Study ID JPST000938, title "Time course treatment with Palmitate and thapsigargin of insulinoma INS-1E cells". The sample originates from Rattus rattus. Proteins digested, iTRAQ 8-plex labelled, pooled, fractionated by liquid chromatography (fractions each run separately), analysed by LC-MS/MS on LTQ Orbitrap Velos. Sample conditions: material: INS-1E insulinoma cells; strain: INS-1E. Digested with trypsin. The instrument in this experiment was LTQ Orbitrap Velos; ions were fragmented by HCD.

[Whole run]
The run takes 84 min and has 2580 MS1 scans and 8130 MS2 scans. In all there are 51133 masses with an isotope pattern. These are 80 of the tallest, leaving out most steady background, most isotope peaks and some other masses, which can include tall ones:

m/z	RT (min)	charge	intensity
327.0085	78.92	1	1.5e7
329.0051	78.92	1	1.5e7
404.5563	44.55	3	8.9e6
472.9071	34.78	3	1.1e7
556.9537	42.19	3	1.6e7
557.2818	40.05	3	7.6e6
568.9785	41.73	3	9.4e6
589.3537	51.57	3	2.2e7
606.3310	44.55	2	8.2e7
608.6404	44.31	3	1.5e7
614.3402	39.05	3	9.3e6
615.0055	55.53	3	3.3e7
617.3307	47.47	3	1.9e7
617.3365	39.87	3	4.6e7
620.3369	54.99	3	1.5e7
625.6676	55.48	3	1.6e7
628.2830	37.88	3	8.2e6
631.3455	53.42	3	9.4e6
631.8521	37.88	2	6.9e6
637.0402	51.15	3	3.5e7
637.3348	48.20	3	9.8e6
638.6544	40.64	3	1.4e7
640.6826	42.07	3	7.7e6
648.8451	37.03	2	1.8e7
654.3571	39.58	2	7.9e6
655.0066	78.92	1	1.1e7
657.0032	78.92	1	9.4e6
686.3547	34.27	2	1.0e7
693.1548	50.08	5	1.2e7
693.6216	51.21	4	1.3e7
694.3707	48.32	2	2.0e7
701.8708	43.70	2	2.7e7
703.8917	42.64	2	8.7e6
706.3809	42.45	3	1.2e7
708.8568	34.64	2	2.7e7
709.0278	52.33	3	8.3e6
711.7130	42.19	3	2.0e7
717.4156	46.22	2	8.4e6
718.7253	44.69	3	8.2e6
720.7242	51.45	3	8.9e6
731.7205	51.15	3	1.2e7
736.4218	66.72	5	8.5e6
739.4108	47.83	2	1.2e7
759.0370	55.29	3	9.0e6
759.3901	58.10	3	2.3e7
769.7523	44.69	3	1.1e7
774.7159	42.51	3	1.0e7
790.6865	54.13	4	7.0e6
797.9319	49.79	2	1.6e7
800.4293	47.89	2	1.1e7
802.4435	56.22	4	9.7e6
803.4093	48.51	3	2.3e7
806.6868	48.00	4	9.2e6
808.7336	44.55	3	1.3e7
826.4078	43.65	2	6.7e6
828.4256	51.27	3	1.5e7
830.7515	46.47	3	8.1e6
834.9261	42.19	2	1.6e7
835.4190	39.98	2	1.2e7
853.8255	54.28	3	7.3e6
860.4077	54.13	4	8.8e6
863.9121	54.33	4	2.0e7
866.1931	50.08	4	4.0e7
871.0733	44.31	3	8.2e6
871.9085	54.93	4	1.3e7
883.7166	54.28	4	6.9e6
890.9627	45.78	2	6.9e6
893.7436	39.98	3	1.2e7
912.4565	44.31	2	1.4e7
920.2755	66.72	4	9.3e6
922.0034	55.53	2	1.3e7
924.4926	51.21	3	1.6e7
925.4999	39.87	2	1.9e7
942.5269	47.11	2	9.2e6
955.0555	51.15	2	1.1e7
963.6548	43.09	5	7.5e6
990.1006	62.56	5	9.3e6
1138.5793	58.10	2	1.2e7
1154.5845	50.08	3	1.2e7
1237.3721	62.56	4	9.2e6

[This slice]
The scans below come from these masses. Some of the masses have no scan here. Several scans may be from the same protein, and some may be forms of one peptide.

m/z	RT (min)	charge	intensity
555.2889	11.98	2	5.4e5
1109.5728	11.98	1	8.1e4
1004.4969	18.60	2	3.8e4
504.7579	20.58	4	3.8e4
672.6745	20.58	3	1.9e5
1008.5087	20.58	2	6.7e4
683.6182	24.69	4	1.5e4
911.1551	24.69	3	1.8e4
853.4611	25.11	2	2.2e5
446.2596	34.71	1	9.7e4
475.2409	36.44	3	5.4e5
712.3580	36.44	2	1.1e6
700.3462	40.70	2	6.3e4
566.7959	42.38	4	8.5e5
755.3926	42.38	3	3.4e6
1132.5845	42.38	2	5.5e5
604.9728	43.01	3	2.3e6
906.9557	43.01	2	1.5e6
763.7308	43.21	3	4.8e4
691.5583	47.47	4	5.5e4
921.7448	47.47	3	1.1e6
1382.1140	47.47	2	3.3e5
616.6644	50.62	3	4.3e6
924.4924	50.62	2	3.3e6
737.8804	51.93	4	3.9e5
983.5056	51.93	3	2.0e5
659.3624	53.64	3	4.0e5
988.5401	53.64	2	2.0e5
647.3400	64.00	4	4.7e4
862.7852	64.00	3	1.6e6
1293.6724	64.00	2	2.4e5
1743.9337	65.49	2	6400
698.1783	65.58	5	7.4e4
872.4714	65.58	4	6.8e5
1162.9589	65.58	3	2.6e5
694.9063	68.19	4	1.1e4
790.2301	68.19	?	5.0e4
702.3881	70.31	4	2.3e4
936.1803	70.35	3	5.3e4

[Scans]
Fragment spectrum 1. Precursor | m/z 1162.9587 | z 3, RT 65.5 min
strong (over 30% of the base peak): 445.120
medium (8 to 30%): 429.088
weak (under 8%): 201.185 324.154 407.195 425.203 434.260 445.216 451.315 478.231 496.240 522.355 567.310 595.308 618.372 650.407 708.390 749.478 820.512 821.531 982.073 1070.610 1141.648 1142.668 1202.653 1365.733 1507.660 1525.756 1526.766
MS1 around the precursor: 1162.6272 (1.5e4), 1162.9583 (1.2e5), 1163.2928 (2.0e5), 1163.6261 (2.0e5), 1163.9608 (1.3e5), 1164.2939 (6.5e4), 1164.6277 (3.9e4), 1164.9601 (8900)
Explained peaks: {"y1 +K[iTRAQ8plex]": 451.32, "y2 +A": 522.36, "y3 +Q": 650.41, "y4 +V": 749.48, "y5 +A": 820.51, "y7 +SY": 1070.61, "y8 +A": 1141.65, "b1 +[iTRAQ8plex]-E": 434.26, "b3 +AI": 618.37, "b8": 1202.65, "b9 +Y": 1365.73, "b10 +C[Carbamidomethyl]": 1525.76, "y8 isotope": 1142.67, "b10 isotope": 1526.77}
Match: [iTRAQ8plex]-EAILNDEIYC[Carbamidomethyl]PPETAVLLASYAVQAK[iTRAQ8plex]
Posterior probability: 0.90
Source protein: Radixin (Rdx, Q5PQK5, Rattus norvegicus)

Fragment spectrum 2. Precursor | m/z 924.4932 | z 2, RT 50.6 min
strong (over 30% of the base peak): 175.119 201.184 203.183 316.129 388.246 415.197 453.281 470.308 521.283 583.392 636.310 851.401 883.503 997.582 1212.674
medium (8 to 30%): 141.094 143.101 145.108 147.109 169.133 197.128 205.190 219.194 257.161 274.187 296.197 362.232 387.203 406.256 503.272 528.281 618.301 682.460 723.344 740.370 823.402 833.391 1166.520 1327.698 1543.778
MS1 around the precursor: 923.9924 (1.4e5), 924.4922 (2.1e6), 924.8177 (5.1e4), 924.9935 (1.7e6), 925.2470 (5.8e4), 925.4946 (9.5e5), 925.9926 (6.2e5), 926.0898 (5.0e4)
Explained peaks: {"y1 +R": 175.12, "y2 +V": 274.19, "y4 +PV": 470.31, "y5 +L": 583.39, "y6 +V": 682.46, "y8 +PW[Dioxidation]": 997.58, "y10 +SQ": 1212.67, "y11 +D": 1327.70, "b1 +[iTRAQ8plex]-T": 406.26, "b2 +D": 521.28, "b3 +D": 636.31, "b4 +S": 723.34, "b5 +Q": 851.40, "b7 +PW[Dioxidation]": 1166.52, "y2-NH3": 257.16, "y4-NH3": 453.28, "y7-NH3": 883.50, "b2-H2O": 503.27, "b3-H2O": 618.30, "b5-H2O": 833.39, "a5": 823.40, "internal PV-CO": 169.13, "internal PV": 197.13, "internal PVV": 296.20, "internal PW[Dioxidation]": 316.13, "internal PW[Dioxidation]V": 415.20, "internal PW[Dioxidation]VL": 528.28}
Match: [iTRAQ8plex]-TDDSQPW[Dioxidation]VLPVVR
Posterior probability: 0.90
Source protein: Aspartate aminotransferase, cytoplasmic (Got1, P13221, Rattus norvegicus)

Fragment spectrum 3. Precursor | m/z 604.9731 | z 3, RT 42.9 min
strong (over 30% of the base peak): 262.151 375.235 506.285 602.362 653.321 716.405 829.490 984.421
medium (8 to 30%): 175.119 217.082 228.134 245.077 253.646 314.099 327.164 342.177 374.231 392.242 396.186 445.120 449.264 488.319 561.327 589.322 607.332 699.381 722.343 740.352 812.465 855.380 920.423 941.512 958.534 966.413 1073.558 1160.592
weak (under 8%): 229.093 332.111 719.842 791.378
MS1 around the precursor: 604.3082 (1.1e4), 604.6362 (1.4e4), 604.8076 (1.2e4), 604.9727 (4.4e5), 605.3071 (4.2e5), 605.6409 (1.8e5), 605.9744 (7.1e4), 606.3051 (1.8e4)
Explained peaks: {"y1 +R": 175.12, "y2 +S": 262.15, "y3 +I": 375.24, "y4 +I": 488.32, "y5 +N": 602.36, "y6 +N": 716.41, "y7 +L": 829.49, "y8 +E": 958.53, "y9 +N[Deamidated]": 1073.56, "y10 +S": 1160.59, "b1 +[iTRAQ8plex]-S": 392.24, "b2 +G": 449.26, "b3 +G": 506.29, "b4 +M[Oxidation]": 653.32, "b5 +S": 740.35, "b6 +N[Deamidated]": 855.38, "b7 +E": 984.42, "y6-NH3": 699.38, "y7-NH3": 812.47, "y8-NH3": 941.51, "b4-CH4SO": 589.32, "b5-H2O": 722.34, "b6-CH4SO": 791.38, "b7-CH4SO": 920.42, "b7-H2O": 966.41, "internal N[Deamidated]E-CO": 217.08, "internal LN": 228.13, "internal NN": 229.09, "internal N[Deamidated]E": 245.08, "internal SN[Deamidated]E-H2O": 314.10, "internal SN[Deamidated]E": 332.11, "internal LNN": 342.18}
Match: [iTRAQ8plex]-SGGM[Oxidation]SN[Deamidated]ELNNIISR
Posterior probability: 0.99
Source protein: ATP-citrate synthase (Acly, P16638, Rattus norvegicus)

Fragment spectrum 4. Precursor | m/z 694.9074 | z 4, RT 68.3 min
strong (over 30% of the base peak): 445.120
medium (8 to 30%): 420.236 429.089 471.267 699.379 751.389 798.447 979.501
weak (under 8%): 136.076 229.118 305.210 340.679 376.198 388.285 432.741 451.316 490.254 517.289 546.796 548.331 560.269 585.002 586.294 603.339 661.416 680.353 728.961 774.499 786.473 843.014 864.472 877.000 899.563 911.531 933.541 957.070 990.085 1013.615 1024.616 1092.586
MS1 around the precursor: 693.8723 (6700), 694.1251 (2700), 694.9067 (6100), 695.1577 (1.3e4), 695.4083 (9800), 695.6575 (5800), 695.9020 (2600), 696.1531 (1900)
Explained peaks: {"y4": 471.27, "y5 +D": 586.29, "y6 +L": 699.38, "y7 +V": 798.45, "y8 +L": 911.53, "y9 +L": 1024.62, "y10++ +K[iTRAQ8plex]": 728.96, "y11++ +D": 786.47, "y12++ +I": 843.01, "y13++ +L": 899.56, "y14++ +D": 957.07, "y15++ +L": 1013.62, "b1 +[iTRAQ8plex]-D": 420.24, "b2 +P": 517.29, "b3 +Y": 680.35, "b4 +A": 751.39, "b5 +L": 864.47, "b6 +D": 979.50, "b7 +L": 1092.59, "b10++ +IDK[iTRAQ8plex]": 877.00, "b11++ +L": 933.54, "b12++ +L": 990.09, "internal LD": 229.12, "internal DK[iTRAQ8plex]": 548.33, "internal PYALD": 560.27, "internal IDK[iTRAQ8plex]": 661.42, "internal LIDK[iTRAQ8plex]": 774.50, "Imm-Y": 136.08, "intact tag": 305.21}
Match: [iTRAQ8plex]-DPYALDLIDK[iTRAQ8plex]LLVLDPAQR
Posterior probability: 0.99
Source protein: Cyclin-dependent kinase 9 (Cdk9, Q641Z4, Rattus norvegicus)

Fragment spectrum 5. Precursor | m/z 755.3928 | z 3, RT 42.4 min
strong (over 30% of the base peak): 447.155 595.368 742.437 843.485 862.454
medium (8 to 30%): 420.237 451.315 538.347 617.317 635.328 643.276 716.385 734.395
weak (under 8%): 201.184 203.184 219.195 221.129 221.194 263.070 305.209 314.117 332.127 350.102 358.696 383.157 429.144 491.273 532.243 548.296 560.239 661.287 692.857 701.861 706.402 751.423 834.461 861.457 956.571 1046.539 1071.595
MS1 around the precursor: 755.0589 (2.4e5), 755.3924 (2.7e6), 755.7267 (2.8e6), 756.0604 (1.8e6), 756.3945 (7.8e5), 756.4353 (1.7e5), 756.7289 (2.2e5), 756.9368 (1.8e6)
Explained peaks: {"y1 +K[iTRAQ8plex]": 451.32, "y2 +S": 538.35, "y3 +G": 595.37, "y4 +F": 742.44, "y5 +T": 843.49, "y6 +L": 956.57, "y7 +D": 1071.60, "y10++ +PSM[Oxidation]": 701.86, "b1 +[iTRAQ8plex]-D": 420.24, "b2 +A": 491.27, "b3 +G": 548.30, "b4 +S": 635.33, "b5 +V": 734.40, "b6 +Q": 862.45, "b8 +PS": 1046.54, "y10-H2O++": 692.86, "b4-H2O": 617.32, "b5-H2O": 716.39, "a5": 706.40, "a6": 834.46, "internal M[Oxidation]D": 263.07, "internal PSM[Oxidation]-H2O": 314.12, "internal PSM[Oxidation]": 332.13, "internal SM[Oxidation]D": 350.10, "internal PSM[Oxidation]D": 447.16, "internal PSM[Oxidation]DL": 560.24, "internal PSM[Oxidation]DLT": 661.29, "intact tag": 305.21}
Match: [iTRAQ8plex]-DAGSVQPSM[Oxidation]DLTFGSK[iTRAQ8plex]
Posterior probability: 0.99
Source protein: Progranulin (Grn, P23785, Rattus norvegicus)

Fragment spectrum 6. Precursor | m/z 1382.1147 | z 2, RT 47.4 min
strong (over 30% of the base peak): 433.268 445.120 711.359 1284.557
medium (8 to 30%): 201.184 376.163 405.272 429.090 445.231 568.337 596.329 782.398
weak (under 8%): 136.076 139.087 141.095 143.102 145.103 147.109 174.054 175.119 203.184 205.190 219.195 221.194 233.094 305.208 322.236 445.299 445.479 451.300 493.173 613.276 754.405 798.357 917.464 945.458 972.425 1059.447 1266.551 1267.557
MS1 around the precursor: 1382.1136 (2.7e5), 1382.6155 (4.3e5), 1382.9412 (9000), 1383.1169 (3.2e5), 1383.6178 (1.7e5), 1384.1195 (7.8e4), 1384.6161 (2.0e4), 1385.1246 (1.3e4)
Explained peaks: {"y1 +R": 175.12, "y4 +GYW[Dioxidation]": 613.28, "y6 +GQ": 798.36, "y8 +SS": 972.43, "y9 +S": 1059.45, "y12 +PGA": 1284.56, "b1 +[iTRAQ8plex]-Q": 433.27, "b2 +Y": 596.33, "b3 +D": 711.36, "b4 +A": 782.40, "b5 +Y": 945.46, "y2-NH3": 376.16, "y12-H2O": 1266.55, "y12-NH3": 1267.56, "a1": 405.27, "a2": 568.34, "a4": 754.41, "a5": 917.46, "Imm-Y": 136.08, "intact tag": 305.21}
Match: [iTRAQ8plex]-QYDAYGSAGFDPGASSSGQGYW[Dioxidation]R
Posterior probability: 0.90
Source protein: DnaJ homolog subfamily A member 3, mitochondrial (Dnaja3, A6K4R9, Rattus norvegicus)

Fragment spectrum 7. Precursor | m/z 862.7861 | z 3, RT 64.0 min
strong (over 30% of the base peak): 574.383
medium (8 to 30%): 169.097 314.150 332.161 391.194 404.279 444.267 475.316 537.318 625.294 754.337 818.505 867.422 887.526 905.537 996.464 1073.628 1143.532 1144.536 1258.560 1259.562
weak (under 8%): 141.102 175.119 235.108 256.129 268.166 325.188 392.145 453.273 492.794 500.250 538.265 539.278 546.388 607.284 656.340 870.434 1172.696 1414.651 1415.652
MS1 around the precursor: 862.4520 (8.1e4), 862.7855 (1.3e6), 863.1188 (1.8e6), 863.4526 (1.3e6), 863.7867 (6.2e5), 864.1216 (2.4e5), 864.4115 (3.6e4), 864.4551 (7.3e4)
Explained peaks: {"y1 +R": 175.12, "y3 +SE": 391.19, "y4 +F": 538.27, "y5 +S": 625.29, "y6 +E": 754.34, "y7 +L": 867.42, "y8 +E": 996.46, "y9 +F": 1143.53, "y10 +D": 1258.56, "y12 +GV": 1414.65, "b1 +[iTRAQ8plex]-V": 404.28, "b2 +A": 475.32, "b3 +V": 574.38, "b5 +PF": 818.51, "b6 +S": 905.54, "b8 +PA": 1073.63, "b9 +V": 1172.70, "y5-H2O": 607.28, "b6-H2O": 887.53, "a3": 546.39, "internal PA-CO": 141.10, "internal PA": 169.10, "internal FS": 235.11, "internal SPA": 256.13, "internal AVP": 268.17, "internal PFS-H2O": 314.15, "internal PAVG": 325.19, "internal PFS": 332.16, "internal DFE": 392.15, "internal PFSPA": 500.25, "internal PAVGVD": 539.28, "y9 isotope": 1144.54, "y10 isotope": 1259.56, "y12 isotope": 1415.65}
Match: [iTRAQ8plex]-VAVPFSPAVGVDFELESFSER
Posterior probability: 0.99
Source protein: Carboxypeptidase E (Cpe, P15087, Rattus norvegicus)

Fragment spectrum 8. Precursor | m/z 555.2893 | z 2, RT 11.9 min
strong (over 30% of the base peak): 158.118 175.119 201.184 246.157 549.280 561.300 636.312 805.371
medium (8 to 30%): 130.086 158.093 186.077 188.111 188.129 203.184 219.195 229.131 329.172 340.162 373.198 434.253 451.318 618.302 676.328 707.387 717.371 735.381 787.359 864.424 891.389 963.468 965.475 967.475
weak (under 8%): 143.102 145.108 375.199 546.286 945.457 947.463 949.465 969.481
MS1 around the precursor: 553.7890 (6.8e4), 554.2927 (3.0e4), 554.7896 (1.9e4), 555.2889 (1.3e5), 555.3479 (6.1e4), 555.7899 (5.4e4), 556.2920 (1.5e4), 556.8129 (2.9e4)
Explained peaks: {"y1 +R": 175.12, "y2 +A": 246.16, "y3 +E": 375.20, "y5 +SV": 561.30, "y6 +D": 676.33, "b1 +[iTRAQ8plex]-E": 434.25, "b2 +D": 549.28, "b3 +S": 636.31, "b4 +V": 735.38, "b5 +E": 864.42, "y1-NH3": 158.09, "y2-NH3": 229.13, "b3-H2O": 618.30, "b4-H2O": 717.37, "a4": 707.39, "precursor-H2O++": 546.29}
Match: [iTRAQ8plex]-EDSVEAR
Posterior probability: 0.99
Source protein: Chromogranin-A (Chga, P10354, Rattus norvegicus)

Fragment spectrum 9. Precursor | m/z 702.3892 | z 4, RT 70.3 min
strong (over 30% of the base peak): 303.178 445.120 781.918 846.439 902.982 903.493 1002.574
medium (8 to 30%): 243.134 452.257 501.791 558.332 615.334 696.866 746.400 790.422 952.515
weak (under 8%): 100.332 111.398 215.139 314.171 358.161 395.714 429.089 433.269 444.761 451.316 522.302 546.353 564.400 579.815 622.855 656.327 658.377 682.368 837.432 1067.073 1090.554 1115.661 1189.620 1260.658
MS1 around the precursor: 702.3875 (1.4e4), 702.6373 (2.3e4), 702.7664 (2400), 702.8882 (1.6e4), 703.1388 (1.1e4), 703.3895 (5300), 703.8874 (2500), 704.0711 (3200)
Explained peaks: {"y2 +QR": 303.18, "y9++": 522.30, "y10++ +D": 579.82, "y11++ +A": 615.33, "y12++ +Y": 696.87, "y13++ +V": 746.40, "y14++ +A": 781.92, "y15++ +E": 846.44, "y16++ +I": 902.98, "y17++ +V": 952.52, "b1 +[iTRAQ8plex]-Q": 433.27, "b2 +L": 546.35, "b4 +ED": 790.42, "b6 +LV": 1002.57, "b7 +I": 1115.66, "y15-H2O++": 837.43, "b3-NH3": 658.38, "internal LE-CO": 215.14, "internal LE": 243.13, "internal IEA": 314.17, "internal LED": 358.16, "y16++ isotope": 903.49}
Match: [iTRAQ8plex]-QLEDLVIEAVYADVLRGSLDQR
Posterior probability: 0.90
Source protein: COP9 signalosome subunit 7A (Cops7a, G3V8Z9, Rattus norvegicus)

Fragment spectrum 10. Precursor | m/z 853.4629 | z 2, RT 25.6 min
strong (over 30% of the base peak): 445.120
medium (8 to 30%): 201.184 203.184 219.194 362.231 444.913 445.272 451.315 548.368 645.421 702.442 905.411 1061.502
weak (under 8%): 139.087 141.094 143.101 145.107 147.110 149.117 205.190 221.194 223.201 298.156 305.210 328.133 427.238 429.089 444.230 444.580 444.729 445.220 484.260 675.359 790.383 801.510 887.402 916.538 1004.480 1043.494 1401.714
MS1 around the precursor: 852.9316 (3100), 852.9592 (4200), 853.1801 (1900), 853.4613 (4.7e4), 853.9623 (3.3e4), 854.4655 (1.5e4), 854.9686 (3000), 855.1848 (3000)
Explained peaks: {"y1 +K[iTRAQ8plex]": 451.32, "y2 +P": 548.37, "y3 +P": 645.42, "y4 +G": 702.44, "y5 +V": 801.51, "y6 +D": 916.54, "b1 +[iTRAQ8plex]-G": 362.23, "b4 +PSE": 675.36, "b5 +D": 790.38, "b6 +D": 905.41, "b7 +V": 1004.48, "b8 +G": 1061.50, "b6-H2O": 887.40, "b8-H2O": 1043.49, "intact tag": 305.21}
Match: [iTRAQ8plex]-GPSEDDVGPPK[iTRAQ8plex]
Posterior probability: 0.99
Source protein: Nucleolar RNA helicase 2 (Ddx21, Q3B8Q1, Rattus norvegicus)

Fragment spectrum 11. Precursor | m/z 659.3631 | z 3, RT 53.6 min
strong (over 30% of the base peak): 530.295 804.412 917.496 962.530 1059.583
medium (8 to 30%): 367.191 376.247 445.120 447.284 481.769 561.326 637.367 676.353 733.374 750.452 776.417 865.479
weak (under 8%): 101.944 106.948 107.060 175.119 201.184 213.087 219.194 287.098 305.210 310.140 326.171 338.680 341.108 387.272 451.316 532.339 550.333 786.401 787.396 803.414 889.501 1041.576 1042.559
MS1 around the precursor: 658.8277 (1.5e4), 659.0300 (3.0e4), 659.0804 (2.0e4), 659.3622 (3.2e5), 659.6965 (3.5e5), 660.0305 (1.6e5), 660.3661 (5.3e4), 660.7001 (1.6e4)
Explained peaks: {"y1 +R": 175.12, "y3 +IV": 387.27, "y4 +Y": 550.33, "y5 +S": 637.37, "y6 +L": 750.45, "y7 +D": 865.48, "y8 +P": 962.53, "y8++": 481.77, "y9 +P": 1059.58, "y9++": 530.30, "b1 +[iTRAQ8plex]-A": 376.25, "b2 +A": 447.28, "b3 +N": 561.33, "y9-H2O": 1041.58, "y9-NH3": 1042.56, "b6-NH3": 786.40, "internal PD": 213.09, "internal PPD": 310.14, "internal PDL": 326.17, "intact tag": 305.21, "b6-NH3 isotope": 787.40}
Match: [iTRAQ8plex]-AANNGALPPDLSYIVR as its M+1 isotope
Posterior probability: 0.90

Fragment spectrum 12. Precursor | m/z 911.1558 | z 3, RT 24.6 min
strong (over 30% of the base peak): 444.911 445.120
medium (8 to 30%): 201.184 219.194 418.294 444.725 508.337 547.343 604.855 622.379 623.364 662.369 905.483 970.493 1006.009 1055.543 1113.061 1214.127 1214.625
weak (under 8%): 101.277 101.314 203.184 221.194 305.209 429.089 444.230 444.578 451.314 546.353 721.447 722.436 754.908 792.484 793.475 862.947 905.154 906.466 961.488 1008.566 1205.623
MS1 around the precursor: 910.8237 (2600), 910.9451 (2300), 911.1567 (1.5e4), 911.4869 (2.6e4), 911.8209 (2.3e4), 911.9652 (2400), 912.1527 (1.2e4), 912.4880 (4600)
Explained peaks: {"y1 +K[iTRAQ8plex]": 451.31, "y2 +G": 508.34, "y3 +N": 622.38, "y4 +V": 721.45, "y5 +A": 792.48, "b1 +[iTRAQ8plex]-I": 418.29, "b2 +Q": 546.35, "b4++ +K[iTRAQ8plex]D": 547.34, "b5++ +D": 604.86, "b6++ +D": 662.37, "b8++ +GQ": 754.91, "b10++ +SE": 862.95, "b11++ +S": 906.47, "b12++ +Q": 970.49, "b13++ +A": 1006.01, "b14++ +V": 1055.54, "b12-H2O++": 961.49, "precursor-H2O+++": 905.15, "precursor-NH3+++": 905.48, "intact tag": 305.21, "y5 isotope": 793.48}
Match: [iTRAQ8plex]-IQK[iTRAQ8plex]DDDGQSESQAVNGK[iTRAQ8plex]
Posterior probability: 0.99
Source protein: Chromogranin-A (Chga, P10354, Rattus norvegicus)

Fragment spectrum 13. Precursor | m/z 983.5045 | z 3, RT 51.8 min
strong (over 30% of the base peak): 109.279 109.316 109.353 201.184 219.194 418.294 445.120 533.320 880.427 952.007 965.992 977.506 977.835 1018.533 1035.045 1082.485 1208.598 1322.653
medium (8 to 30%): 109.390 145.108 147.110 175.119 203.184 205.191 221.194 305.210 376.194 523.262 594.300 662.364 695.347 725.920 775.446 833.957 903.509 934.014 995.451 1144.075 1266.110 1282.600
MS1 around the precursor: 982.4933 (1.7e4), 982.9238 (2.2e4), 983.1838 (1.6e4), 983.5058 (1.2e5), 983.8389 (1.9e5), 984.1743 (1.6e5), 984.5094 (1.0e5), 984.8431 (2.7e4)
Explained peaks: {"y1 +R": 175.12, "y3 +SN": 376.19, "y4 +F": 523.26, "y5 +A": 594.30, "y6 +T": 695.35, "y8 +NA": 880.43, "y9 +D": 995.45, "y10 +S": 1082.49, "y12 +SL": 1282.60, "y15++ +K[iTRAQ8plex]SE": 965.99, "y18++ +LQD": 1144.08, "y19++ +E": 1208.60, "y20++ +D": 1266.11, "b1 +[iTRAQ8plex]-L": 418.29, "b2 +D": 533.32, "b3 +E": 662.36, "b4 +L": 775.45, "b5 +Q": 903.51, "b6 +D": 1018.53, "b7++ +K[iTRAQ8plex]": 725.92, "b9++ +SE": 833.96, "b11++ +SL": 934.01, "b13++ +SD": 1035.05, "precursor-NH3+++": 977.84, "intact tag": 305.21}
Match: [iTRAQ8plex]-LDELQDK[iTRAQ8plex]SESLSDNATAFSNR
Posterior probability: 0.99
Source protein: Vesicle-associated membrane protein 4 (Vamp4, A0ABK0M2V9, Rattus norvegicus)

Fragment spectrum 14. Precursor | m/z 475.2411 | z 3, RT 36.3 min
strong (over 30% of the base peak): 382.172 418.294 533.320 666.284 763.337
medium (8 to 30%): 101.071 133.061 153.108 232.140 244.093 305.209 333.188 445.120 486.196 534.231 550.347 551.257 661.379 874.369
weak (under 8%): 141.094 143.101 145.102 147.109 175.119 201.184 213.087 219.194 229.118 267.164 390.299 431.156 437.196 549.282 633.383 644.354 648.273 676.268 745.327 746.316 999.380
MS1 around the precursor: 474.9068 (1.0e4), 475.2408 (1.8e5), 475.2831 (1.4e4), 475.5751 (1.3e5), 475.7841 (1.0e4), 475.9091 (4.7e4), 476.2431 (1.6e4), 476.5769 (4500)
Explained peaks: {"y1 +R": 175.12, "y2 +G": 232.14, "y3 +T": 333.19, "y4 +W[Dioxidation]": 551.26, "y5 +D": 666.28, "y6 +P": 763.34, "y6++": 382.17, "b1 +[iTRAQ8plex]-L": 418.29, "b2 +D": 533.32, "b3 +Q": 661.38, "y4-NH3": 534.23, "y5-H2O": 648.27, "y6-H2O": 745.33, "y6-NH3": 746.32, "y7-NH3": 874.37, "y7-H2O++": 437.20, "b3-NH3": 644.35, "a1": 390.30, "a3": 633.38, "internal PD": 213.09, "internal DQ": 244.09, "internal PDW[Dioxidation]": 431.16, "Imm-Q": 101.07, "intact tag": 305.21}
Match: [iTRAQ8plex]-LDQPDW[Dioxidation]TGR
Posterior probability: 0.90
Source protein: Adaptin ear-binding coat-associated protein 1 (Necap1, P69682, Rattus norvegicus)

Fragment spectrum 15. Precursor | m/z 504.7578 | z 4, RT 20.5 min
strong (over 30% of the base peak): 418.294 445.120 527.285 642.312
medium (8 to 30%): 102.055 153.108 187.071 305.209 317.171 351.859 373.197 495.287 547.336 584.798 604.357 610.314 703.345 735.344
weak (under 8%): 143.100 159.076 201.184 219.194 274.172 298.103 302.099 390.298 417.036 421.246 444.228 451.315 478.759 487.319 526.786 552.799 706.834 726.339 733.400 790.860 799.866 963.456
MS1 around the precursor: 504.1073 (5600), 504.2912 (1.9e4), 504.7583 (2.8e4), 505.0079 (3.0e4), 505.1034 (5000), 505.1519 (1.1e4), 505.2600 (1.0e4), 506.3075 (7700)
Explained peaks: {"y1 +K[iTRAQ8plex]": 451.32, "y4++ +RSM[Oxidation]": 421.25, "y5++ +D": 478.76, "y6++ +P": 527.29, "y6+++": 351.86, "y7++ +D": 584.80, "y8++ +D": 642.31, "y9++ +E": 706.83, "y10++ +G": 735.34, "y11++ +E": 799.87, "b1 +[iTRAQ8plex]-L": 418.29, "b2 +E": 547.34, "b3 +G": 604.36, "b4 +E": 733.40, "b6 +DD": 963.46, "y6-CH4SO++": 495.29, "y7-CH4SO++": 552.80, "y8-CH4SO++": 610.31, "y10-CH4SO++": 703.35, "y10-H2O++": 726.34, "y11-H2O++": 790.86, "a1": 390.30, "internal EG-CO": 159.08, "internal EG": 187.07, "internal GED": 302.10, "Imm-E": 102.06, "intact tag": 305.21}
Match: [iTRAQ8plex]-LEGEDDPDRSM[Oxidation]K[iTRAQ8plex]
Posterior probability: 0.99
Source protein: Chromogranin-A (Chga, P10354, Rattus norvegicus)

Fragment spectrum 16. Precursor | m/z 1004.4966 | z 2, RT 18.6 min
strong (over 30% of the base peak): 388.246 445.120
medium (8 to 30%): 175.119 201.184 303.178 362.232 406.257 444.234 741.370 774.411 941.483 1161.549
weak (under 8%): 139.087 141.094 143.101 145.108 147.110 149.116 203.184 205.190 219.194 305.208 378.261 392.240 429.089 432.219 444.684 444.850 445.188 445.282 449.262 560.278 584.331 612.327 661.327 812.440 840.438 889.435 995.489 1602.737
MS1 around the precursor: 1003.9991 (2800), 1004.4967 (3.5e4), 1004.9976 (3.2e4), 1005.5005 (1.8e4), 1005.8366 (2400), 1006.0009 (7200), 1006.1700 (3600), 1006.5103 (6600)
Explained peaks: {"y1 +R": 175.12, "y2 +Q": 303.18, "y3 +E": 432.22, "y4 +Q": 560.28, "y5 +T": 661.33, "y6 +L": 774.41, "y7 +D": 889.44, "y10 +GSQ": 1161.55, "y14": 1602.74, "b1 +[iTRAQ8plex]-T": 406.26, "a1": 378.26, "precursor-H2O++": 995.49, "intact tag": 305.21}
Match: [iTRAQ8plex]-TPSQEGSQDLTQEQR
Posterior probability: 0.99
Source protein: Peroxisomal ATPase PEX1 (Pex1, D3ZZB2, Rattus norvegicus)

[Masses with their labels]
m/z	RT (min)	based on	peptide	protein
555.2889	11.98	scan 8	[iTRAQ8plex]-EDSVEAR	Chga
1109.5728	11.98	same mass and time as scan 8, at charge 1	[iTRAQ8plex]-EDSVEAR	Chga
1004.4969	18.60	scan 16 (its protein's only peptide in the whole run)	[iTRAQ8plex]-TPSQEGSQDLTQEQR	Pex1 (rests on one peptide)
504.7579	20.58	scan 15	[iTRAQ8plex]-LEGEDDPDRSM[Oxidation]K[iTRAQ8plex]	Chga
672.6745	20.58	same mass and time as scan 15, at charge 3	[iTRAQ8plex]-LEGEDDPDRSM[Oxidation]K[iTRAQ8plex]	Chga
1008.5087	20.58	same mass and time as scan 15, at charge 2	[iTRAQ8plex]-LEGEDDPDRSM[Oxidation]K[iTRAQ8plex]	Chga
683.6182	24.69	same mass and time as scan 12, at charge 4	[iTRAQ8plex]-IQK[iTRAQ8plex]DDDGQSESQAVNGK[iTRAQ8plex]	Chga
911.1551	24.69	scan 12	[iTRAQ8plex]-IQK[iTRAQ8plex]DDDGQSESQAVNGK[iTRAQ8plex]	Chga
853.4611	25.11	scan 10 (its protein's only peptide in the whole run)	[iTRAQ8plex]-GPSEDDVGPPK[iTRAQ8plex]	Ddx21 (rests on one peptide)
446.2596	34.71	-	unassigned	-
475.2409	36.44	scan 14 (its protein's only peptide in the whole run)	[iTRAQ8plex]-LDQPDW[Dioxidation]TGR	Necap1 (rests on one peptide)
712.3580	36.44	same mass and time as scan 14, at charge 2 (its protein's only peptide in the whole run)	[iTRAQ8plex]-LDQPDW[Dioxidation]TGR	Necap1 (rests on one peptide)
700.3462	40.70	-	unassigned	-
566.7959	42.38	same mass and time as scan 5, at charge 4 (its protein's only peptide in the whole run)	[iTRAQ8plex]-DAGSVQPSM[Oxidation]DLTFGSK[iTRAQ8plex]	Grn (rests on one peptide)
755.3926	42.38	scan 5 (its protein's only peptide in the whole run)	[iTRAQ8plex]-DAGSVQPSM[Oxidation]DLTFGSK[iTRAQ8plex]	Grn (rests on one peptide)
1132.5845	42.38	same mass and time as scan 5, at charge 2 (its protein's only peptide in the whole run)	[iTRAQ8plex]-DAGSVQPSM[Oxidation]DLTFGSK[iTRAQ8plex]	Grn (rests on one peptide)
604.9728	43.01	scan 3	[iTRAQ8plex]-SGGM[Oxidation]SN[Deamidated]ELNNIISR	Acly
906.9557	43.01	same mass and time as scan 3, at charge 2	[iTRAQ8plex]-SGGM[Oxidation]SN[Deamidated]ELNNIISR	Acly
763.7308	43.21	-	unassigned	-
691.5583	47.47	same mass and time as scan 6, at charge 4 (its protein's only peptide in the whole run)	[iTRAQ8plex]-QYDAYGSAGFDPGASSSGQGYW[Dioxidation]R	Dnaja3 (rests on one peptide)
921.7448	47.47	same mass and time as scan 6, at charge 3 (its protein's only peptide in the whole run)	[iTRAQ8plex]-QYDAYGSAGFDPGASSSGQGYW[Dioxidation]R	Dnaja3 (rests on one peptide)
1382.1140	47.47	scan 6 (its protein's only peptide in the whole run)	[iTRAQ8plex]-QYDAYGSAGFDPGASSSGQGYW[Dioxidation]R	Dnaja3 (rests on one peptide)
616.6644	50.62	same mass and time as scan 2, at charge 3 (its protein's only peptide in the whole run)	[iTRAQ8plex]-TDDSQPW[Dioxidation]VLPVVR	Got1 (rests on one peptide)
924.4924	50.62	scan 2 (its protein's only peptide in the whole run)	[iTRAQ8plex]-TDDSQPW[Dioxidation]VLPVVR	Got1 (rests on one peptide)
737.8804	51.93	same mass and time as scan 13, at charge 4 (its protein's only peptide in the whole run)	[iTRAQ8plex]-LDELQDK[iTRAQ8plex]SESLSDNATAFSNR	Vamp4 (rests on one peptide)
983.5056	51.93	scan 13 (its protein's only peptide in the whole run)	[iTRAQ8plex]-LDELQDK[iTRAQ8plex]SESLSDNATAFSNR	Vamp4 (rests on one peptide)
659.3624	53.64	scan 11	[iTRAQ8plex]-AANNGALPPDLSYIVR as its M+1 isotope	-
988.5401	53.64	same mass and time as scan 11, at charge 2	[iTRAQ8plex]-AANNGALPPDLSYIVR as its M+1 isotope	-
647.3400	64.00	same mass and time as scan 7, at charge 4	[iTRAQ8plex]-VAVPFSPAVGVDFELESFSER	Cpe
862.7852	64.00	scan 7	[iTRAQ8plex]-VAVPFSPAVGVDFELESFSER	Cpe
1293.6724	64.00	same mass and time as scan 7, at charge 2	[iTRAQ8plex]-VAVPFSPAVGVDFELESFSER	Cpe
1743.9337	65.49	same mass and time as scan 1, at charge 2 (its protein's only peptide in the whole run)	[iTRAQ8plex]-EAILNDEIYC[Carbamidomethyl]PPETAVLLASYAVQAK[iTRAQ8plex]	Rdx (rests on one peptide)
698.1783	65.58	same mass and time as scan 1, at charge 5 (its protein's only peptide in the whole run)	[iTRAQ8plex]-EAILNDEIYC[Carbamidomethyl]PPETAVLLASYAVQAK[iTRAQ8plex]	Rdx (rests on one peptide)
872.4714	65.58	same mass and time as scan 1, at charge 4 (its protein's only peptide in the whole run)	[iTRAQ8plex]-EAILNDEIYC[Carbamidomethyl]PPETAVLLASYAVQAK[iTRAQ8plex]	Rdx (rests on one peptide)
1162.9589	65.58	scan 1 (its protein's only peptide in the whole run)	[iTRAQ8plex]-EAILNDEIYC[Carbamidomethyl]PPETAVLLASYAVQAK[iTRAQ8plex]	Rdx (rests on one peptide)
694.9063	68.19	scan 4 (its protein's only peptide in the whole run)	[iTRAQ8plex]-DPYALDLIDK[iTRAQ8plex]LLVLDPAQR	Cdk9 (rests on one peptide)
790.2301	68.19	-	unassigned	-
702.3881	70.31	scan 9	[iTRAQ8plex]-QLEDLVIEAVYADVLRGSLDQR	Cops7a
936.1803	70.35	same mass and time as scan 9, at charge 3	[iTRAQ8plex]-QLEDLVIEAVYADVLRGSLDQR	Cops7a

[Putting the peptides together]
- Scans 8, 12 and 15: 3 peptides of Chromogranin-A (Chga, P10354, Rattus norvegicus). These scans cover residues 278-294, 377-388 and 415-421 of its 466 residues.